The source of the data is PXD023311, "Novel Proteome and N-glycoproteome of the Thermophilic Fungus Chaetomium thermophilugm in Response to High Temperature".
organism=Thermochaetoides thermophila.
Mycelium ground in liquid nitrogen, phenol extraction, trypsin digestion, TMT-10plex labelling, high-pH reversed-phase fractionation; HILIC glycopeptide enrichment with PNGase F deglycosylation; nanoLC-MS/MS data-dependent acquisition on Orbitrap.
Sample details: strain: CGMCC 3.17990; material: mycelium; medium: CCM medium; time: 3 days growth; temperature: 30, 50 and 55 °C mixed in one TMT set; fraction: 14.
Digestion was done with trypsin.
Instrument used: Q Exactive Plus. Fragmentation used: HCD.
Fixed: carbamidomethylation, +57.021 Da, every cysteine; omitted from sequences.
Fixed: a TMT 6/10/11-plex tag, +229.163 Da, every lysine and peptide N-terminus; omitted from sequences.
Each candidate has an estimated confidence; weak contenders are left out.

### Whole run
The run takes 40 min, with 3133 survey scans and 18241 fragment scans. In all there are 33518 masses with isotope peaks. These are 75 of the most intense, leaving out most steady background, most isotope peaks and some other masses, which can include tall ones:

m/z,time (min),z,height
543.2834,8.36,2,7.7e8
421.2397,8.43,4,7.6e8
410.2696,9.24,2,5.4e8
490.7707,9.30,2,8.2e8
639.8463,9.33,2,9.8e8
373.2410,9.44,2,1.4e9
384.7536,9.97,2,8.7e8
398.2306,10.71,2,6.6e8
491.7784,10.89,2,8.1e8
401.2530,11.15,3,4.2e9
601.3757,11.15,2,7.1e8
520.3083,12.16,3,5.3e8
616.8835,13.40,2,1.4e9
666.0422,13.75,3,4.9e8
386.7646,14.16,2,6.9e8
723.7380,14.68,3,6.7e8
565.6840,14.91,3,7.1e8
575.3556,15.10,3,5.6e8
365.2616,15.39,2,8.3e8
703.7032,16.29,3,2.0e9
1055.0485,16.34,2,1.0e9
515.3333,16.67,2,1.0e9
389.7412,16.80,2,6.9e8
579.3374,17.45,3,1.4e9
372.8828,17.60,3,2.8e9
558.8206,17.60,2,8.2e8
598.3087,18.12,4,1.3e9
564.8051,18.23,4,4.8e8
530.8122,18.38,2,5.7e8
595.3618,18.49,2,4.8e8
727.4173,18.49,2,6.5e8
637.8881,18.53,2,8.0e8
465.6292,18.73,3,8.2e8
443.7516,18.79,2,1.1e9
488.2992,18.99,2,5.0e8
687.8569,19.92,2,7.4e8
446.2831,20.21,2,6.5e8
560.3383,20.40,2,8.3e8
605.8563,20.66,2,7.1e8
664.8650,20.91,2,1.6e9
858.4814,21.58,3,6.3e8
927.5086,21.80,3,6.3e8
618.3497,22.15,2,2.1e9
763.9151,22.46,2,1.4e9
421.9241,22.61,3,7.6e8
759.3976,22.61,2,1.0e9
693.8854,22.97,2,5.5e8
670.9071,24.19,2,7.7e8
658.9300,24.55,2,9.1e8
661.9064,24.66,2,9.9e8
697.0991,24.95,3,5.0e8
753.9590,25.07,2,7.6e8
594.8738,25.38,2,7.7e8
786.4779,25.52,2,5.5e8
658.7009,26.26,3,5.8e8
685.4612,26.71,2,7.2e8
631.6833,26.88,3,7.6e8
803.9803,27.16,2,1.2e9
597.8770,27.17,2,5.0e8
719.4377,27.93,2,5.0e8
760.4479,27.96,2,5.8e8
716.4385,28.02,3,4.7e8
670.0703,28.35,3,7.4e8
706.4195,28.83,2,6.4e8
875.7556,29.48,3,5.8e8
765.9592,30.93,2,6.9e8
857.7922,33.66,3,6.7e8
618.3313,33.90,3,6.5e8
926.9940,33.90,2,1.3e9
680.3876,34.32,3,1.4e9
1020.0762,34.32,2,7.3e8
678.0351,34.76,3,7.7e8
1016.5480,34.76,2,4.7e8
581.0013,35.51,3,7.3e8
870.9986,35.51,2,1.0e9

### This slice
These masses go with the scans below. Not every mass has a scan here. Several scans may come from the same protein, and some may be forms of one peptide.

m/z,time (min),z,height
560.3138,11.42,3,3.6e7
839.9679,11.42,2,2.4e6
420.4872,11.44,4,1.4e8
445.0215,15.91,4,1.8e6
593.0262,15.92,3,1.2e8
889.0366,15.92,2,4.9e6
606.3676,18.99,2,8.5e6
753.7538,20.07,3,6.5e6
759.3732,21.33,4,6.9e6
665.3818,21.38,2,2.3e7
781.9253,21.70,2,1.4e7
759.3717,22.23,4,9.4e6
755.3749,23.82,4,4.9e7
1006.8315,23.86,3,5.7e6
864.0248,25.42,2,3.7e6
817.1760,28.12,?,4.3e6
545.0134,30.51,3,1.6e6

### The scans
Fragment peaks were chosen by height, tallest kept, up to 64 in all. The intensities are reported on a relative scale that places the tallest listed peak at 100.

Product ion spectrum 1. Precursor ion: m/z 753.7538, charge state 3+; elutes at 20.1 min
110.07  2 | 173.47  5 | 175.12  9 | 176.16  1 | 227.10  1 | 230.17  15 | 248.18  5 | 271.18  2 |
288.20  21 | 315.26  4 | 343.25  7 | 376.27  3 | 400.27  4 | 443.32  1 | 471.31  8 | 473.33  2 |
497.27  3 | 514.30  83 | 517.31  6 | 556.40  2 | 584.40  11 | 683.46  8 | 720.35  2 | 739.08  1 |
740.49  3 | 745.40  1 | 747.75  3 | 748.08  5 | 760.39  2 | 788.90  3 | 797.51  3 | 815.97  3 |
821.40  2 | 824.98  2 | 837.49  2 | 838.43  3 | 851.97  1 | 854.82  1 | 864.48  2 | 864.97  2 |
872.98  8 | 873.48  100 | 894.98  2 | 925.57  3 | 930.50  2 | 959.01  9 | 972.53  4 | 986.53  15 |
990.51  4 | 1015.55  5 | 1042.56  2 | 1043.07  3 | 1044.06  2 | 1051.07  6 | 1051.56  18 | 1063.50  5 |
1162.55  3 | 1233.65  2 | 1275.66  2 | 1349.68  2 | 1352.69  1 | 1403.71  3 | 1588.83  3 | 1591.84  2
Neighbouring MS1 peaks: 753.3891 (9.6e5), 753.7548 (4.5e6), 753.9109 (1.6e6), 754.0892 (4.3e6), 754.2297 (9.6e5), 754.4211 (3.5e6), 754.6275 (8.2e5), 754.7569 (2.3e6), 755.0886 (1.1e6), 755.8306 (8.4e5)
Call: LGAIVGGQTSCKDPEIR, 0.99
Source protein: Prephenate dehydrogenase [NADP(+)] (CTHT_0027030, G0S6V7, Chaetomium thermophilum)
Ion assignments:
  873.48 b13^2+
  514.30 y4
  288.20 y2
  986.53 b15^2+
  230.17 tag ion
  584.40 b4
  175.12 y1
  959.01 y16^2+
  471.31 b3
  683.46 b5
  343.25 b1
  748.08 p-NH3^3+
  400.27 b2
  315.26 a1
  1043.07 b16^2+
  838.43 y13^2+
  497.27 y4-NH3
  815.97 b12^2+
  925.57 b8
  747.75 p-H2O^3+
  797.51 b7
  740.49 b6
  788.90 y12^2+
  864.97 b13-NH3^2+
  930.50 y15^2+
  864.48 b13-H2O^2+
  894.98 y14^2+
  556.40 a4
  760.39 y11^2+
  271.18 y2-NH3
  720.35 SCKD internal
  1233.65 y8
  227.10 PE internal
  443.32 a3

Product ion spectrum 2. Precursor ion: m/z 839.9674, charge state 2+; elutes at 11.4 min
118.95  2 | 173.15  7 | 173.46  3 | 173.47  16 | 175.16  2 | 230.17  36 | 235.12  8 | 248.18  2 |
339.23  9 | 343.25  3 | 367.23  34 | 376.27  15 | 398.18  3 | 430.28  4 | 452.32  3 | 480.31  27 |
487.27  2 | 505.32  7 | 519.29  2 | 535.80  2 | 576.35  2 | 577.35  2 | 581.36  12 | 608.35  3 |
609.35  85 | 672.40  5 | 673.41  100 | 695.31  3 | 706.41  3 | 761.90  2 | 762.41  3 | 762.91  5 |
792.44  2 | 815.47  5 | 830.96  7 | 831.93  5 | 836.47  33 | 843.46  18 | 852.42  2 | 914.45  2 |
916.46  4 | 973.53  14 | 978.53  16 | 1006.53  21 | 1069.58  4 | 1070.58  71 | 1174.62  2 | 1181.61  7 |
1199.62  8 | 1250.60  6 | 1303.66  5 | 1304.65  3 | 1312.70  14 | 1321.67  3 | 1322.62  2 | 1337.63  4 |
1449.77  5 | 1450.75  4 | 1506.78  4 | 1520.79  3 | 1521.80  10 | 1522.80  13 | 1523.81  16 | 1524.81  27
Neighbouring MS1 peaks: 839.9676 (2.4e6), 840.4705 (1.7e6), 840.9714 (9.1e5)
Call: HLEPHYPAEK, 0.99
Source protein: 2-methylcitrate dehydratase-like protein (CTHT_0013170, G0S1D1, Chaetomium thermophilum)
Ion assignments:
  673.41 y4
  609.35 b3
  1070.58 y7
  230.17 tag ion
  367.23 b1
  836.47 y5
  480.31 b2
  1006.53 b6
  843.46 b5
  978.53 a6
  376.27 y1
  973.53 y6
  1312.70 y9
  581.36 a3
  339.23 a1
  1199.62 y8
  235.12 PH internal
  505.32 y2
  830.96 p-H2O^2+
  1181.61 y8-H2O
  1303.66 b9
  815.47 a5
  452.32 a2
  706.41 b4
  398.18 PHY internal
  695.31 PHYPAE internal
  487.27 y6^2+
  535.80 y7^2+
  576.35 y3
  1174.62 b8

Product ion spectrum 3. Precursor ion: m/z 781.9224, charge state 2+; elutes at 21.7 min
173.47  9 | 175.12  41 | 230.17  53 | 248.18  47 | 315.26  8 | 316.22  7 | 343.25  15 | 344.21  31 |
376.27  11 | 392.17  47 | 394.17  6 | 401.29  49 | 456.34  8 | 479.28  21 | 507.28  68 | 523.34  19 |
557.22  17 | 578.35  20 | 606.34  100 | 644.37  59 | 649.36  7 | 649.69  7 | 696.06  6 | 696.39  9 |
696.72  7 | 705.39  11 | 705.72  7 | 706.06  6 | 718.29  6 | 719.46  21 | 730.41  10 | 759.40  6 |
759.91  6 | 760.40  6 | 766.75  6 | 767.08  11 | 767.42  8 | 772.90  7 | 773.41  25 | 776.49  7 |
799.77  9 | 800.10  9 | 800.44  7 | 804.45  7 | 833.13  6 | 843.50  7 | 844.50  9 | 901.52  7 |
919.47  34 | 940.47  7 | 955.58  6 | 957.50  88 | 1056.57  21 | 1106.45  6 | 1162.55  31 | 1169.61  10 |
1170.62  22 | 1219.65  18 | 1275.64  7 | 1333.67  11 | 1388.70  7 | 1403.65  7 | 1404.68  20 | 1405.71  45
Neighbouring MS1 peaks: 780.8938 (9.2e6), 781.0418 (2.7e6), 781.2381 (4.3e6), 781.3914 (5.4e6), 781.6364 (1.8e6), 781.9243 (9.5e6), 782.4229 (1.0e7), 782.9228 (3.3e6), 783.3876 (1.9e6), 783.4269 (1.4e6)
Call: NYVPTDQDLLR, 0.99
Source protein: Guanine nucleotide-binding protein alpha-like protein (CTHT_0062580, G0SE63, Chaetomium thermophilum)
Ion assignments:
  606.34 b3
  957.50 y8
  507.28 b2
  644.37 y5
  230.17 tag ion
  401.29 y3
  175.12 y1
  919.47 b6
  344.21 b1
  1162.55 b8
  773.41 p-NH3^2+
  479.28 a2
  1056.57 y9
  578.35 a3
  557.22 PTDQD internal
  804.45 b5
  940.47 y8-NH3
  316.22 a1
  1275.64 b9
  759.40 y6

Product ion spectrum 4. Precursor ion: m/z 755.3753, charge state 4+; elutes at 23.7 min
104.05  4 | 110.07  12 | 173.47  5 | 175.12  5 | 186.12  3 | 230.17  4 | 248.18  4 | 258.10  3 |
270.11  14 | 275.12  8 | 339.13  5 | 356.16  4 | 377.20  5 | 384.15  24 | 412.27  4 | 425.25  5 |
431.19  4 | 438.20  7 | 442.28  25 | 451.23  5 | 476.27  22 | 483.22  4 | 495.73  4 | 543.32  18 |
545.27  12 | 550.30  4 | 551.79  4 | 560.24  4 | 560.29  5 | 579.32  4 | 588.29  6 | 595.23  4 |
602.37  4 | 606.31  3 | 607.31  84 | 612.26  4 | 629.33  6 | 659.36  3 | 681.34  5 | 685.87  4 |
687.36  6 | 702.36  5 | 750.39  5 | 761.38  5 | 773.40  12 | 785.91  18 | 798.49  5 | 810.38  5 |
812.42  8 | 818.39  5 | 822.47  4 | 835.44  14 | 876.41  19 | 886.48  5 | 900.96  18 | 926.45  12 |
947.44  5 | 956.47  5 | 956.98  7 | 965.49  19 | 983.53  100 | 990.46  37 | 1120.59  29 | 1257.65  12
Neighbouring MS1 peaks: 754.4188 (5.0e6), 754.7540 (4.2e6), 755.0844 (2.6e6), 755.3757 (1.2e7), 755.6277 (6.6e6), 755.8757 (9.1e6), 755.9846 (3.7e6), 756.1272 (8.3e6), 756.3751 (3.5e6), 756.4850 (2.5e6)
Call: M[Oxidation]VMPGDNVEMVAEIHHPIAMEPGLR, 0.99
Source protein: Elongation factor Tu (CTHT_0065730, G0SGB5, Chaetomium thermophilum)
Ion assignments:
  983.53 y9
  607.31 b3
  990.46 b7
  1120.59 y10
  442.28 y4
  384.15 PGDN internal
  476.27 b2
  876.41 b6
  965.49 y17^2+
  900.96 y16^2+
  785.91 y14^2+
  543.32 b3-CH4SO
  835.44 y15^2+
  270.11 PGD internal
  110.07 immonium H
  773.40 y7
  926.45 b7-CH4SO
  1257.65 y11
  812.42 b6-CH4SO
  275.12 HH internal
  629.33 y11^2+
  451.23 AEIH internal
  702.36 y6
  761.38 b5
  425.25 y4-NH3
  377.20 b1
  886.48 y8
  750.39 y13^2+
  175.12 y1
  685.87 y12^2+
  612.26 PGDNVE internal
  230.17 tag ion
  431.19 EMVA internal
  579.32 a3
  104.05 immonium M
  483.22 PGDNV internal
  551.79 y10-H2O^2+
  412.27 b2-CH4SO

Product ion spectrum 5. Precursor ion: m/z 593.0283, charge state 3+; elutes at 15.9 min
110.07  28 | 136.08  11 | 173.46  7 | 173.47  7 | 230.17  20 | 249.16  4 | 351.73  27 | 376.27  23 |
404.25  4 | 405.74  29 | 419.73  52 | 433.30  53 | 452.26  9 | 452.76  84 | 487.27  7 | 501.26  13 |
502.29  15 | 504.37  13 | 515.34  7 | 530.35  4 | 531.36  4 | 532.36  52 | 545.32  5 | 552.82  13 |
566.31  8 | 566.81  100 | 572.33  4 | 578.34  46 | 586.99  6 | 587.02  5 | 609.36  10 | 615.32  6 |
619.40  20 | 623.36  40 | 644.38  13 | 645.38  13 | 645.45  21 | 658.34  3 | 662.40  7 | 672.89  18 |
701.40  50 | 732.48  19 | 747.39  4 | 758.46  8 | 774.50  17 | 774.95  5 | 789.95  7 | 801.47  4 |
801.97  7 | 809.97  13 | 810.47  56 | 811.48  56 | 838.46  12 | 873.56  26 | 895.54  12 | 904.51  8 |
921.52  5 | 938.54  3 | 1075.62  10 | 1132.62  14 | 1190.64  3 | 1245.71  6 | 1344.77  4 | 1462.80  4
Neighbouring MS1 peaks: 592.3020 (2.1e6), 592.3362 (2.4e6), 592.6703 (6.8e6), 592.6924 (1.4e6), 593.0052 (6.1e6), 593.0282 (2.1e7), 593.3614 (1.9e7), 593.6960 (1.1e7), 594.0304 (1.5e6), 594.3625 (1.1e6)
Call: KDSDVEIVGK, 0.99
Source protein: Elongation factor Tu (CTHT_0065730, G0SGB5, Chaetomium thermophilum)
Ion assignments:
  566.81 b6^2+
  452.76 b4^2+
  433.30 y2
  532.36 y3
  701.40 b9^2+
  623.36 b7^2+
  351.73 b2^2+
  873.56 y6
  376.27 y1
  645.45 y4
  230.17 tag ion
  672.89 b8^2+
  774.50 y5
  502.29 b5^2+
  1132.62 b6
  1075.62 y8
  904.51 b4
  515.34 y3-NH3
  1245.71 b7
  587.02 p-H2O^3+
  1344.77 b8
  1190.64 y9

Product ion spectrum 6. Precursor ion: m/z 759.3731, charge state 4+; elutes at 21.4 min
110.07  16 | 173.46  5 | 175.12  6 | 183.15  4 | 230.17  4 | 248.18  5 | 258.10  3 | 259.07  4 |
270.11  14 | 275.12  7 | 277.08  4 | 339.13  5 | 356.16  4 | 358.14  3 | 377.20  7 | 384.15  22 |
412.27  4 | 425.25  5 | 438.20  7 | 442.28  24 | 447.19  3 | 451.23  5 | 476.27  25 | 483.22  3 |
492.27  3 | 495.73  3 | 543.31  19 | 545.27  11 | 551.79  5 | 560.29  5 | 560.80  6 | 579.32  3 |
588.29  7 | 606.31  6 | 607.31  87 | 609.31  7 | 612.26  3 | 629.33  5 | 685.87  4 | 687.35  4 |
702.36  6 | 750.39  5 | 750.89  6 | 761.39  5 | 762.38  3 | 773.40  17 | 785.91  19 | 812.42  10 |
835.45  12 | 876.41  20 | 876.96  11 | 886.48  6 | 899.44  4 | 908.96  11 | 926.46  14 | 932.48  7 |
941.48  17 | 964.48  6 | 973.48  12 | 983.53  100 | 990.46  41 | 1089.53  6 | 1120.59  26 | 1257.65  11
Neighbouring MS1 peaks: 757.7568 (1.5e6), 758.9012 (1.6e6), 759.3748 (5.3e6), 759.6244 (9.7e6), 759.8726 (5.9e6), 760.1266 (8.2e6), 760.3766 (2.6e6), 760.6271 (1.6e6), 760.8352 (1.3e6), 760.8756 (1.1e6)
Relative to scan 4, this peptide measures about 15.99 Da heavier. The peaks in common include scan 4's y9, y10, y11, y11^2+, y12^2+, y13^2+, y14^2+ and y15^2+. Shifted by that mass, divided by the ion's charge: that scan's y16^2+ to 908.96, y17^2+ to 973.48.
Call: M[Oxidation]VMPGDNVEM[Oxidation]VAEIHHPIAMEPGLR, 0.99
Source protein: Elongation factor Tu (CTHT_0065730, G0SGB5, Chaetomium thermophilum)
Ion assignments:
  983.53 y9
  607.31 b3
  990.46 b7
  1120.59 y10
  476.27 b2
  442.28 y4
  384.15 PGDN internal
  876.41 b6
  543.31 b3-CH4SO
  785.91 y14^2+
  773.40 y7
  941.48 y17-CH4SO^2+
  110.07 immonium H
  270.11 PGD internal
  926.46 b7-CH4SO
  835.45 y15^2+
  973.48 y17^2+
  876.96 y16-CH4SO^2+
  908.96 y16^2+
  1257.65 y11
  812.42 b6-CH4SO
  377.20 b1
  275.12 HH internal
  1089.53 b8
  886.48 y8
  606.31 y16^3+
  175.12 y1
  702.36 y6
  964.48 y17-H2O^2+
  560.80 y10^2+
  750.89 y13^2+ M+1
  551.79 y10-H2O^2+
  425.25 y4-NH3
  451.23 AEIH internal
  629.33 y11^2+
  750.39 y13^2+
  761.39 b5
  277.08 EM[Oxidation] internal
  685.87 y12^2+
  412.27 b2-CH4SO
  259.07 EM[Oxidation]-H2O internal
  230.17 tag ion
  358.14 MEP internal
  483.22 PGDNV internal
  612.26 PGDNVE internal
  492.27 y9^2+
  579.32 a3
  447.19 EM[Oxidation]VA internal

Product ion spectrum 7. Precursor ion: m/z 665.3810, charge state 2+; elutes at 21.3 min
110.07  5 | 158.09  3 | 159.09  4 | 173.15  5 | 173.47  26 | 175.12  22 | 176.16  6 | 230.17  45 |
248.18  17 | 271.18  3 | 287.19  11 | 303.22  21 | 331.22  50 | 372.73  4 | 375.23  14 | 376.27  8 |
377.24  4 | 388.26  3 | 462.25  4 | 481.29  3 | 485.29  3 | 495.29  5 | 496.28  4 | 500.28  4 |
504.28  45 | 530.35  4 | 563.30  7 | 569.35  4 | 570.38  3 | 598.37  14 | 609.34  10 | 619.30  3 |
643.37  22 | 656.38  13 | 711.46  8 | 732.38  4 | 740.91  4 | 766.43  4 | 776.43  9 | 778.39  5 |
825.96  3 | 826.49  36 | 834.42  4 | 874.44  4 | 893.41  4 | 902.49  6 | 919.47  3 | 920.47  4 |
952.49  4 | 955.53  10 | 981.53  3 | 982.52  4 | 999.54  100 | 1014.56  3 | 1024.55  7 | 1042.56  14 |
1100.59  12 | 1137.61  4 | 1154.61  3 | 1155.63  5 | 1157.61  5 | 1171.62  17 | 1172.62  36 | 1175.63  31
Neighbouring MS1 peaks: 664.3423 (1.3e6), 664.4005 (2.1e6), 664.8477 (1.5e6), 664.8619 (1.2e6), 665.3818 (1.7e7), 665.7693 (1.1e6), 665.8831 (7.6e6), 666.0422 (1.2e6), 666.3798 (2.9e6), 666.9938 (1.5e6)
Call: TPGLLDESIR, 0.99
Source protein: Prephenate dehydrogenase [NADP(+)] (CTHT_0027030, G0S6V7, Chaetomium thermophilum)
Ion assignments:
  999.54 y9
  331.22 b1
  230.17 tag ion
  504.28 y4
  826.49 b6
  175.12 y1
  303.22 a1
  598.37 b4
  375.23 y3
  1042.56 b8
  656.38 p-H2O^2+
  955.53 b7
  711.46 b5
  1024.55 b8-H2O
  902.49 y8
  496.28 PGLLD internal
  732.38 y6
  982.52 y9-NH3
  500.28 y9^2+
  271.18 y2-NH3
  158.09 y1-NH3
  485.29 b3
  570.38 a4
  619.30 y5
  981.53 y9-H2O
  1014.56 a8

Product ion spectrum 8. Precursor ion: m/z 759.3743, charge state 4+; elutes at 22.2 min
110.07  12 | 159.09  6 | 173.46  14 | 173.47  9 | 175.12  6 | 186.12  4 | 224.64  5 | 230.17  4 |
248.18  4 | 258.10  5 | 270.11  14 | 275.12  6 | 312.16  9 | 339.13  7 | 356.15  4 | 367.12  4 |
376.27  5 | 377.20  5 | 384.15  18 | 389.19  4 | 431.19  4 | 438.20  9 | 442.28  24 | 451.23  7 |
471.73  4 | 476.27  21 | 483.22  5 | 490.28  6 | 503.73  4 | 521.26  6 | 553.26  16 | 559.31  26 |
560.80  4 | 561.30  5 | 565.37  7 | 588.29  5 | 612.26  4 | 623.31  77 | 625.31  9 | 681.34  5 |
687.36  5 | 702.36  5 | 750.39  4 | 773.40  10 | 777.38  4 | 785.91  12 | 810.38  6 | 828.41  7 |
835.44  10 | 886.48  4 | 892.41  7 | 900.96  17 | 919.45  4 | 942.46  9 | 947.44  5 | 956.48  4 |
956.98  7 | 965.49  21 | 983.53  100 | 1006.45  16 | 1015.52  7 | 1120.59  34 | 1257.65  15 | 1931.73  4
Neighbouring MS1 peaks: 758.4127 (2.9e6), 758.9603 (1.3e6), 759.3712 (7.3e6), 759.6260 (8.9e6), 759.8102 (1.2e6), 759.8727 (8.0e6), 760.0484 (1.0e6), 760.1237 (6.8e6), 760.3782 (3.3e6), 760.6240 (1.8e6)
The same precursor as scan 6. A modification may sit on another residue here, which would move the fragments between the two sites. Recurring here: that scan's y8, y9, y10, y10^2+, y11, y13^2+, y14^2+ and y15^2+.
Call: M[Oxidation]VM[Oxidation]PGDNVEMVAEIHHPIAMEPGLR, 0.99
Source protein: Elongation factor Tu (CTHT_0065730, G0SGB5, Chaetomium thermophilum)
Ion assignments:
  983.53 y9
  623.31 b3
  1120.59 y10
  559.31 b3-CH4SO
  442.28 y4
  476.27 b2
  965.49 y17^2+
  384.15 PGDN internal
  900.96 y16^2+
  1006.45 b7
  1257.65 y11
  270.11 PGD internal
  785.91 y14^2+
  110.07 immonium H
  835.44 y15^2+
  773.40 y7
  942.46 b7-CH4SO
  956.98 y17-NH3^2+
  451.23 AEIH internal
  892.41 b6
  828.41 b6-CH4SO
  275.12 HH internal
  175.12 y1
  483.22 PGDNV internal
  377.20 b1
  702.36 y6
  561.30 y10^2+ M+1
  956.48 y17-H2O^2+
  230.17 tag ion
  612.26 PGDNVE internal
  560.80 y10^2+
  886.48 y8
  431.19 EMVA internal
  777.38 b5
  750.39 y13^2+

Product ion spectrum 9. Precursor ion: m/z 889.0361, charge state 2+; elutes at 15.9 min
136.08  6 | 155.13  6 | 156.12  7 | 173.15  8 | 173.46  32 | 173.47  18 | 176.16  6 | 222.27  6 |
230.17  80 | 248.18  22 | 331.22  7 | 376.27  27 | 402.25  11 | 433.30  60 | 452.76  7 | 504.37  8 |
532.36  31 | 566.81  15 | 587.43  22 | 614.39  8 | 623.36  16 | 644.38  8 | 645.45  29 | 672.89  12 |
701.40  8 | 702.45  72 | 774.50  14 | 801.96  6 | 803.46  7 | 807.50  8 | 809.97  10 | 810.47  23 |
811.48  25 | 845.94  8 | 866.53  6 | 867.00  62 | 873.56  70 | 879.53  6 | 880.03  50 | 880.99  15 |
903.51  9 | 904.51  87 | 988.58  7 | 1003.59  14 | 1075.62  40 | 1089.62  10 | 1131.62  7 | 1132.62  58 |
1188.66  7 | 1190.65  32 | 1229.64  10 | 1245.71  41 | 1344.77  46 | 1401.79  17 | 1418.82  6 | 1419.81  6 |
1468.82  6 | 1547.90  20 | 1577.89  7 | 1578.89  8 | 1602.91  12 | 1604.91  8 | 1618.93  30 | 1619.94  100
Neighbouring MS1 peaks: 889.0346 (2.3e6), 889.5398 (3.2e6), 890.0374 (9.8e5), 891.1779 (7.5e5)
The same neutral mass as scan 5, at another charge and at about the same time. Recurring here: that scan's y1, y2, y3, y4, y5, y6, y8 and y9.
Call: KDSDVEIVGK, 0.99
Source protein: Elongation factor Tu (CTHT_0065730, G0SGB5, Chaetomium thermophilum)
Ion assignments:
  904.51 b4
  230.17 tag ion
  702.45 b2
  873.56 y6
  433.30 y2
  1132.62 b6
  880.03 p-H2O^2+
  1344.77 b8
  1245.71 b7
  1075.62 y8
  1190.65 y9
  532.36 y3
  645.45 y4
  376.27 y1
  587.43 b1
  1401.79 b9
  623.36 b7^2+
  566.81 b6^2+
  1003.59 b5
  774.50 y5
  672.89 b8^2+
  701.40 b9^2+
  988.58 y7

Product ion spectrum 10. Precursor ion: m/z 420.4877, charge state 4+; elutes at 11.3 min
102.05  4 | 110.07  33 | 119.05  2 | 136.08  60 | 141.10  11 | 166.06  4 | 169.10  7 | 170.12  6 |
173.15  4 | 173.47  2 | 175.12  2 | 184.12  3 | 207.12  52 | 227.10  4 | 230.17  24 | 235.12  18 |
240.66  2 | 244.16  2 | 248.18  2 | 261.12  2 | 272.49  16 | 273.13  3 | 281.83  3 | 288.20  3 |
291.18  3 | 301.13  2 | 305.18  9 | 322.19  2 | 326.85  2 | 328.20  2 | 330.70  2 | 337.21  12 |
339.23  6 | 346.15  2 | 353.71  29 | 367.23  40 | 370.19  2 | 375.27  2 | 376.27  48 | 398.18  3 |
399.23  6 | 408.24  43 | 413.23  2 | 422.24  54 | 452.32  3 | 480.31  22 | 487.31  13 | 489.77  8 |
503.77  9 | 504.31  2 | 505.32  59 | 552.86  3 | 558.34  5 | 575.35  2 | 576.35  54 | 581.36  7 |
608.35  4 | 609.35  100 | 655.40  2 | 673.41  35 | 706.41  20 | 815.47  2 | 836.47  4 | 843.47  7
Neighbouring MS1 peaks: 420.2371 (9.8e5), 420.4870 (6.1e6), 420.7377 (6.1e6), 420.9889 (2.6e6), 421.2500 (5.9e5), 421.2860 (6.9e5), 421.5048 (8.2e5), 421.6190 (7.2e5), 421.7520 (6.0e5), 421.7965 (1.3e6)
Same neutral mass as scan 2, at another charge and at about the same time. Shared peaks include scan 2's b3, b4, b5, y1, y2, y3, y4 and y5.
Call: HLEPHYPAEK, 0.99
Source protein: 2-methylcitrate dehydratase-like protein (CTHT_0013170, G0S1D1, Chaetomium thermophilum)
Ion assignments:
  609.35 b3
  136.08 immonium Y
  505.32 y2
  422.24 b5^2+
  576.35 y3
  207.12 PH-CO internal
  376.27 y1
  367.23 b1
  673.41 y4
  110.07 immonium H
  353.71 b4^2+
  230.17 tag ion
  480.31 b2
  706.41 b4
  235.12 PH internal
  487.31 y2-H2O
  337.21 y4^2+
  141.10 PA-CO internal
  503.77 b6^2+
  305.18 b3^2+
  169.10 PA internal
  843.47 b5
  581.36 a3
  339.23 a1
  558.34 y3-H2O
  227.10 EP internal
  102.05 immonium E
  836.47 y5
  184.12 b1^2+
  398.18 PHY internal
  273.13 HY-CO internal
  281.83 b5^3+
  452.32 a2
  328.20 y4-H2O^2+
  244.16 y2-H2O^2+
  301.13 HY internal
  655.40 y4-H2O
  815.47 a5
  240.66 b2^2+
  413.23 b5-H2O^2+
  261.12 YP internal

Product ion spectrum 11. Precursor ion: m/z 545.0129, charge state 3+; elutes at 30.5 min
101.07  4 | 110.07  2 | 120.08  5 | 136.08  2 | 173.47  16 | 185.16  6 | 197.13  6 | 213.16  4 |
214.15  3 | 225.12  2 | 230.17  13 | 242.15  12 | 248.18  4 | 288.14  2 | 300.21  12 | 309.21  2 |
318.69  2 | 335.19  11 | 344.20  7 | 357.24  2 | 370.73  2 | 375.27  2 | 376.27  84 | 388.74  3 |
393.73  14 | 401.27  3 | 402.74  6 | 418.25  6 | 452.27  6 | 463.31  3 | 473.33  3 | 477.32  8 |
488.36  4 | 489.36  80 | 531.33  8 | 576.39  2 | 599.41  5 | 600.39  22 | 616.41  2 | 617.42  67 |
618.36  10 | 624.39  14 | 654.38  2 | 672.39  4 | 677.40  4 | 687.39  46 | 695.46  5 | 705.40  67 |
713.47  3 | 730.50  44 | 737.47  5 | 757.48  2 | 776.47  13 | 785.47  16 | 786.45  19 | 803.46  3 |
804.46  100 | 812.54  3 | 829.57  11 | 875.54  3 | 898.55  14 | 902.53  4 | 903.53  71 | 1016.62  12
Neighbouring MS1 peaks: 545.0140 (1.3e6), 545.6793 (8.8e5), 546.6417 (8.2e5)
Call: TSLSSVVLQLK, 0.99
Source protein: RNA helicase (CTHT_0063660, G0SEG4, Chaetomium thermophilum)
Ion assignments:
  804.46 b6
  376.27 y1
  489.36 y2
  903.53 b7
  617.42 y3
  705.40 b5
  687.39 b5-H2O
  730.50 y4
  600.39 y3-NH3
  786.45 b6-H2O
  776.47 a6
  230.17 tag ion
  242.15 LQ internal
  1016.62 b8
  829.57 y5
  618.36 b4
  531.33 b3
  418.25 b2
  185.16 VL-CO internal
  599.41 y3-H2O
  213.16 VL internal
  101.07 immonium Q
  677.40 a5
  713.47 y4-NH3
  812.54 y5-NH3
  875.54 a7
  214.15 LQ-CO internal
  309.21 y3^2+
  357.24 y4-NH3^2+

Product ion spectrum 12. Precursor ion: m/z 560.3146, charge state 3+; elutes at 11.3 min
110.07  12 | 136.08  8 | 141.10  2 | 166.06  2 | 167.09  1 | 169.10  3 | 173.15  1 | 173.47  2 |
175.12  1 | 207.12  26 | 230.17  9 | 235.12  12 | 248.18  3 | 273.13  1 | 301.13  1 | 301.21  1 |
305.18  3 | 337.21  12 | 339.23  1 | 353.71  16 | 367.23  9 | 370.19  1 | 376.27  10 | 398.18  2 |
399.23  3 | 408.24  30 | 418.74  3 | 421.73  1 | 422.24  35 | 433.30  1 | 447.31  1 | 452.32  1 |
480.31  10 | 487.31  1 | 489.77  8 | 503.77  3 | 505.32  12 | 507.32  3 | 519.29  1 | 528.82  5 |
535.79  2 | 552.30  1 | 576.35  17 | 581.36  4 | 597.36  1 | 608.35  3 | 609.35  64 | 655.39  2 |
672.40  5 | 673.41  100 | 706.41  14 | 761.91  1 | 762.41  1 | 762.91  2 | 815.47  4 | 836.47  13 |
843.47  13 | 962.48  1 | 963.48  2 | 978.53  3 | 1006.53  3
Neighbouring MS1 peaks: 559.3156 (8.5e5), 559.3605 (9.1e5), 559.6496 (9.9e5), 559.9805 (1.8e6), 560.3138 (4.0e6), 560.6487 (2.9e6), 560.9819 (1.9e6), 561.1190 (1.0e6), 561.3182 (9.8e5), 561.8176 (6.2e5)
The same neutral mass as scan 10, in a different charge state and at about the same time. Recurring here: that scan's b5^2+, b6^2+, y1, y2, y3, y4, y4^2+ and y5.
Call: HLEPHYPAEK, 0.99
Source protein: 2-methylcitrate dehydratase-like protein (CTHT_0013170, G0S1D1, Chaetomium thermophilum)
Ion assignments:
  673.41 y4
  609.35 b3
  422.24 b5^2+
  207.12 PH-CO internal
  576.35 y3
  353.71 b4^2+
  706.41 b4
  836.47 y5
  843.47 b5
  505.32 y2
  337.21 y4^2+
  235.12 PH internal
  110.07 immonium H
  376.27 y1
  480.31 b2
  367.23 b1
  230.17 tag ion
  136.08 immonium Y
  815.47 a5
  581.36 a3
  978.53 a6
  305.18 b3^2+
  1006.53 b6
  169.10 PA internal
  503.77 b6^2+
  418.74 y5^2+
  535.79 y7^2+
  141.10 PA-CO internal
  398.18 PHY internal
  655.39 y4-H2O
  339.23 a1
  273.13 HY-CO internal
  301.13 HY internal
  452.32 a2
  487.31 y2-H2O

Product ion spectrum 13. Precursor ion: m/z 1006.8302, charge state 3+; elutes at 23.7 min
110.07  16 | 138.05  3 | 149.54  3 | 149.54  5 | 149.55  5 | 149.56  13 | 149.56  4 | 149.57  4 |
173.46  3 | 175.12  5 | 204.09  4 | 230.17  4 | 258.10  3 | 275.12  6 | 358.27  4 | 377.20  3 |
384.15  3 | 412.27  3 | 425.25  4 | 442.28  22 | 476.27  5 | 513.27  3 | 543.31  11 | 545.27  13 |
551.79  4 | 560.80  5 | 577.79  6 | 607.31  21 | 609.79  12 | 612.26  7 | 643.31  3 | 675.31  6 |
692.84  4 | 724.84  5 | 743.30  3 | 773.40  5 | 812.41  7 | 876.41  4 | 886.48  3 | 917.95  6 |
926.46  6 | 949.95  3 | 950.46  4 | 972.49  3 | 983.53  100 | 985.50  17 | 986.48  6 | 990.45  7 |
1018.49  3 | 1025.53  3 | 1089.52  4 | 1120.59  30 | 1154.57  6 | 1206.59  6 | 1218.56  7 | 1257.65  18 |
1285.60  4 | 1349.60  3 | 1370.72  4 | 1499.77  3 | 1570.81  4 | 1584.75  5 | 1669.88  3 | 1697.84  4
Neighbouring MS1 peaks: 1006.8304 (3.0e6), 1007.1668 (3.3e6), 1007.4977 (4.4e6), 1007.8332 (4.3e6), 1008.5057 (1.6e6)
The same neutral mass as scan 4, in a different charge state and at about the same time. Recurring here: that scan's b7, y1, y4, y7, y8, y9, y10 and y11.
Call: M[Oxidation]VMPGDNVEMVAEIHHPIAMEPGLR, 0.99
Source protein: Elongation factor Tu (CTHT_0065730, G0SGB5, Chaetomium thermophilum)
Ion assignments:
  983.53 y9
  1120.59 y10
  442.28 y4
  607.31 b3
  1257.65 y11
  985.50 p-CH4SO^3+
  110.07 immonium H
  543.31 b3-CH4SO
  612.26 PGDNVE internal
  990.45 b7
  812.41 b6-CH4SO
  1218.56 b9
  1154.57 b9-CH4SO
  1206.59 y22^2+
  275.12 HH internal
  926.46 b7-CH4SO
  773.40 y7
  175.12 y1
  560.80 y10^2+
  1584.75 b13-CH4SO
  476.27 b2
  950.46 b15^2+ M+1
  551.79 y10-H2O^2+
  1697.84 b14-CH4SO
  230.17 tag ion
  425.25 y4-NH3
  1285.60 b10-CH4SO
  876.41 b6
  1089.52 b8
  1370.72 y12
  1570.81 y14
  886.48 y8
  1025.53 b8-CH4SO
  412.27 b2-CH4SO
  377.20 b1
  384.15 PGDN internal
  1349.60 b10
  1499.77 y13
  949.95 b15^2+
  1018.49 b16^2+
  1669.88 y15

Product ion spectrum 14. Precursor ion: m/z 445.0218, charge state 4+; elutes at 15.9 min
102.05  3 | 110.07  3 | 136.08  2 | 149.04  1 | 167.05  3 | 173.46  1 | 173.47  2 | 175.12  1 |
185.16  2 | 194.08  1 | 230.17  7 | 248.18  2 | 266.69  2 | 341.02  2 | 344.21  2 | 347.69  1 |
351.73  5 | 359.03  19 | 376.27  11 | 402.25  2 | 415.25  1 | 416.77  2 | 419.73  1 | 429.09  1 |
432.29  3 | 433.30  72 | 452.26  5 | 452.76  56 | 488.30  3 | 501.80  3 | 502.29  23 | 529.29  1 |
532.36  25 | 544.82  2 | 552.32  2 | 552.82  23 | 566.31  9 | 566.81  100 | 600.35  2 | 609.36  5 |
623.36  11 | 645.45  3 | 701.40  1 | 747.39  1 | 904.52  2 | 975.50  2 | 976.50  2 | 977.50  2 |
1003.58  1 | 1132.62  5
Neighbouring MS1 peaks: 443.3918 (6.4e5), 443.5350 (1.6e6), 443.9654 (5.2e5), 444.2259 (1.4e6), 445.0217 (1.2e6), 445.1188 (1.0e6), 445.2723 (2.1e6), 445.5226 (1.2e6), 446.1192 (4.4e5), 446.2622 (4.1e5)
Same neutral mass as scan 9, at another charge and at about the same time. Shared peaks include that scan's b6, b6^2+, b7^2+, b9^2+, y1, y2, y3 and y4.
Call: KDSDVEIVGK, 0.99
Source protein: Elongation factor Tu (CTHT_0065730, G0SGB5, Chaetomium thermophilum)
Ion assignments:
  566.81 b6^2+
  433.30 y2
  452.76 b4^2+
  532.36 y3
  502.29 b5^2+
  623.36 b7^2+
  376.27 y1
  230.17 tag ion
  351.73 b2^2+
  1132.62 b6
  645.45 y4
  102.05 immonium E
  904.52 b4
  266.69 y3^2+
  701.40 b9^2+
  1003.58 b5

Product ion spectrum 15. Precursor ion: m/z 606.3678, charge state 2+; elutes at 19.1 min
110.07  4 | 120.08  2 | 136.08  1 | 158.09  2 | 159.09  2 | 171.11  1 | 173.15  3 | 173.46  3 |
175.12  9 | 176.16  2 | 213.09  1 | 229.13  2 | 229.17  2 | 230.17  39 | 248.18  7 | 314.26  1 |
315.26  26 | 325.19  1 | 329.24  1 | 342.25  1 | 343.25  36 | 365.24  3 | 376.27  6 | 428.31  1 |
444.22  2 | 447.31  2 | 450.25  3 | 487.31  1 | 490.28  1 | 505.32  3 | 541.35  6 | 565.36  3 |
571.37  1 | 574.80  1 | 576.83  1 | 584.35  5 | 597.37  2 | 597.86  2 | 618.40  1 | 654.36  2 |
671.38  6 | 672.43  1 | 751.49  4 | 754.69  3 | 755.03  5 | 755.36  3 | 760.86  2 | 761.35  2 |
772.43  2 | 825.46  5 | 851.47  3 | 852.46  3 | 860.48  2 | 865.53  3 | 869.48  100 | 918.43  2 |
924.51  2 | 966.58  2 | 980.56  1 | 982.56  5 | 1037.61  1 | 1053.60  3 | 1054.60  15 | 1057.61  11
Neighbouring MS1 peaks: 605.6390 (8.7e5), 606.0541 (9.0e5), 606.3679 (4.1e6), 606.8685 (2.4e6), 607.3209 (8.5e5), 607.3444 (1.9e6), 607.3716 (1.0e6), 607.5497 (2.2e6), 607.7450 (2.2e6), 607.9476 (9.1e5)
Call: IPTPLNTAR, 0.99
Source protein: AP-1 complex subunit mu-1-like protein (CTHT_0050570, G0SD26, Chaetomium thermophilum)
Ion assignments:
  869.48 y8
  230.17 tag ion
  343.25 b1
  315.26 a1
  175.12 y1
  671.38 y6
  541.35 b3
  751.49 b5
  851.47 y8-H2O
  852.46 y8-NH3
  865.53 b6
  654.36 y6-NH3
  772.43 y7
  158.09 y1-NH3
  597.86 p-NH3^2+
  966.58 b7
  597.37 p-H2O^2+
  229.13 y2-NH3
  444.22 y4-NH3
  1037.61 b8
  325.19 PLN internal

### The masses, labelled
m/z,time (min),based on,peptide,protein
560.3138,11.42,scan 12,HLEPHYPAEK,2-methylcitrate dehydratase-like protein (G0S1D1)
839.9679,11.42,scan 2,HLEPHYPAEK,2-methylcitrate dehydratase-like protein (G0S1D1)
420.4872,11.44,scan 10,HLEPHYPAEK,2-methylcitrate dehydratase-like protein (G0S1D1)
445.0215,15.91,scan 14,KDSDVEIVGK,Elongation factor Tu (G0SGB5)
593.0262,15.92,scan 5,KDSDVEIVGK,Elongation factor Tu (G0SGB5)
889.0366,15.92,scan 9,KDSDVEIVGK,Elongation factor Tu (G0SGB5)
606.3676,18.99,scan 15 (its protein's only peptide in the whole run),IPTPLNTAR,AP-1 complex subunit mu-1-like protein (G0SD26) (rests on one peptide)
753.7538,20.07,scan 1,LGAIVGGQTSCKDPEIR,Prephenate dehydrogenase [NADP(+)] (G0S6V7)
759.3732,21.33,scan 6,M[Oxidation]VMPGDNVEM[Oxidation]VAEIHHPIAMEPGLR,Elongation factor Tu (G0SGB5)
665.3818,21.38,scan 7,TPGLLDESIR,Prephenate dehydrogenase [NADP(+)] (G0S6V7)
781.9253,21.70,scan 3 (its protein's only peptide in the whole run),NYVPTDQDLLR,Guanine nucleotide-binding protein alpha-like protein (G0SE63) (rests on one peptide)
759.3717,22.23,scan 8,M[Oxidation]VM[Oxidation]PGDNVEMVAEIHHPIAMEPGLR,Elongation factor Tu (G0SGB5)
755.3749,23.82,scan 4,M[Oxidation]VMPGDNVEMVAEIHHPIAMEPGLR,Elongation factor Tu (G0SGB5)
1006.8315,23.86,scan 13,M[Oxidation]VMPGDNVEMVAEIHHPIAMEPGLR,Elongation factor Tu (G0SGB5)
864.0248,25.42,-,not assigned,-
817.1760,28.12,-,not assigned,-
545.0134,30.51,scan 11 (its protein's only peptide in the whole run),TSLSSVVLQLK,RNA helicase (G0SEG4) (rests on one peptide)

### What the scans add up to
- Scans 1 and 7: 2 peptides of Prephenate dehydrogenase [NADP(+)] (CTHT_0027030, G0S6V7, Chaetomium thermophilum). These scans cover residues 114-130 and 379-388 of its 464 residues.
- Scans 4, 5, 6, 8, 9, 13 and 14: 2 peptides of Elongation factor Tu (CTHT_0065730, G0SGB5, Chaetomium thermophilum). These scans cover residues 283-292 and 400-424 of its 444 residues.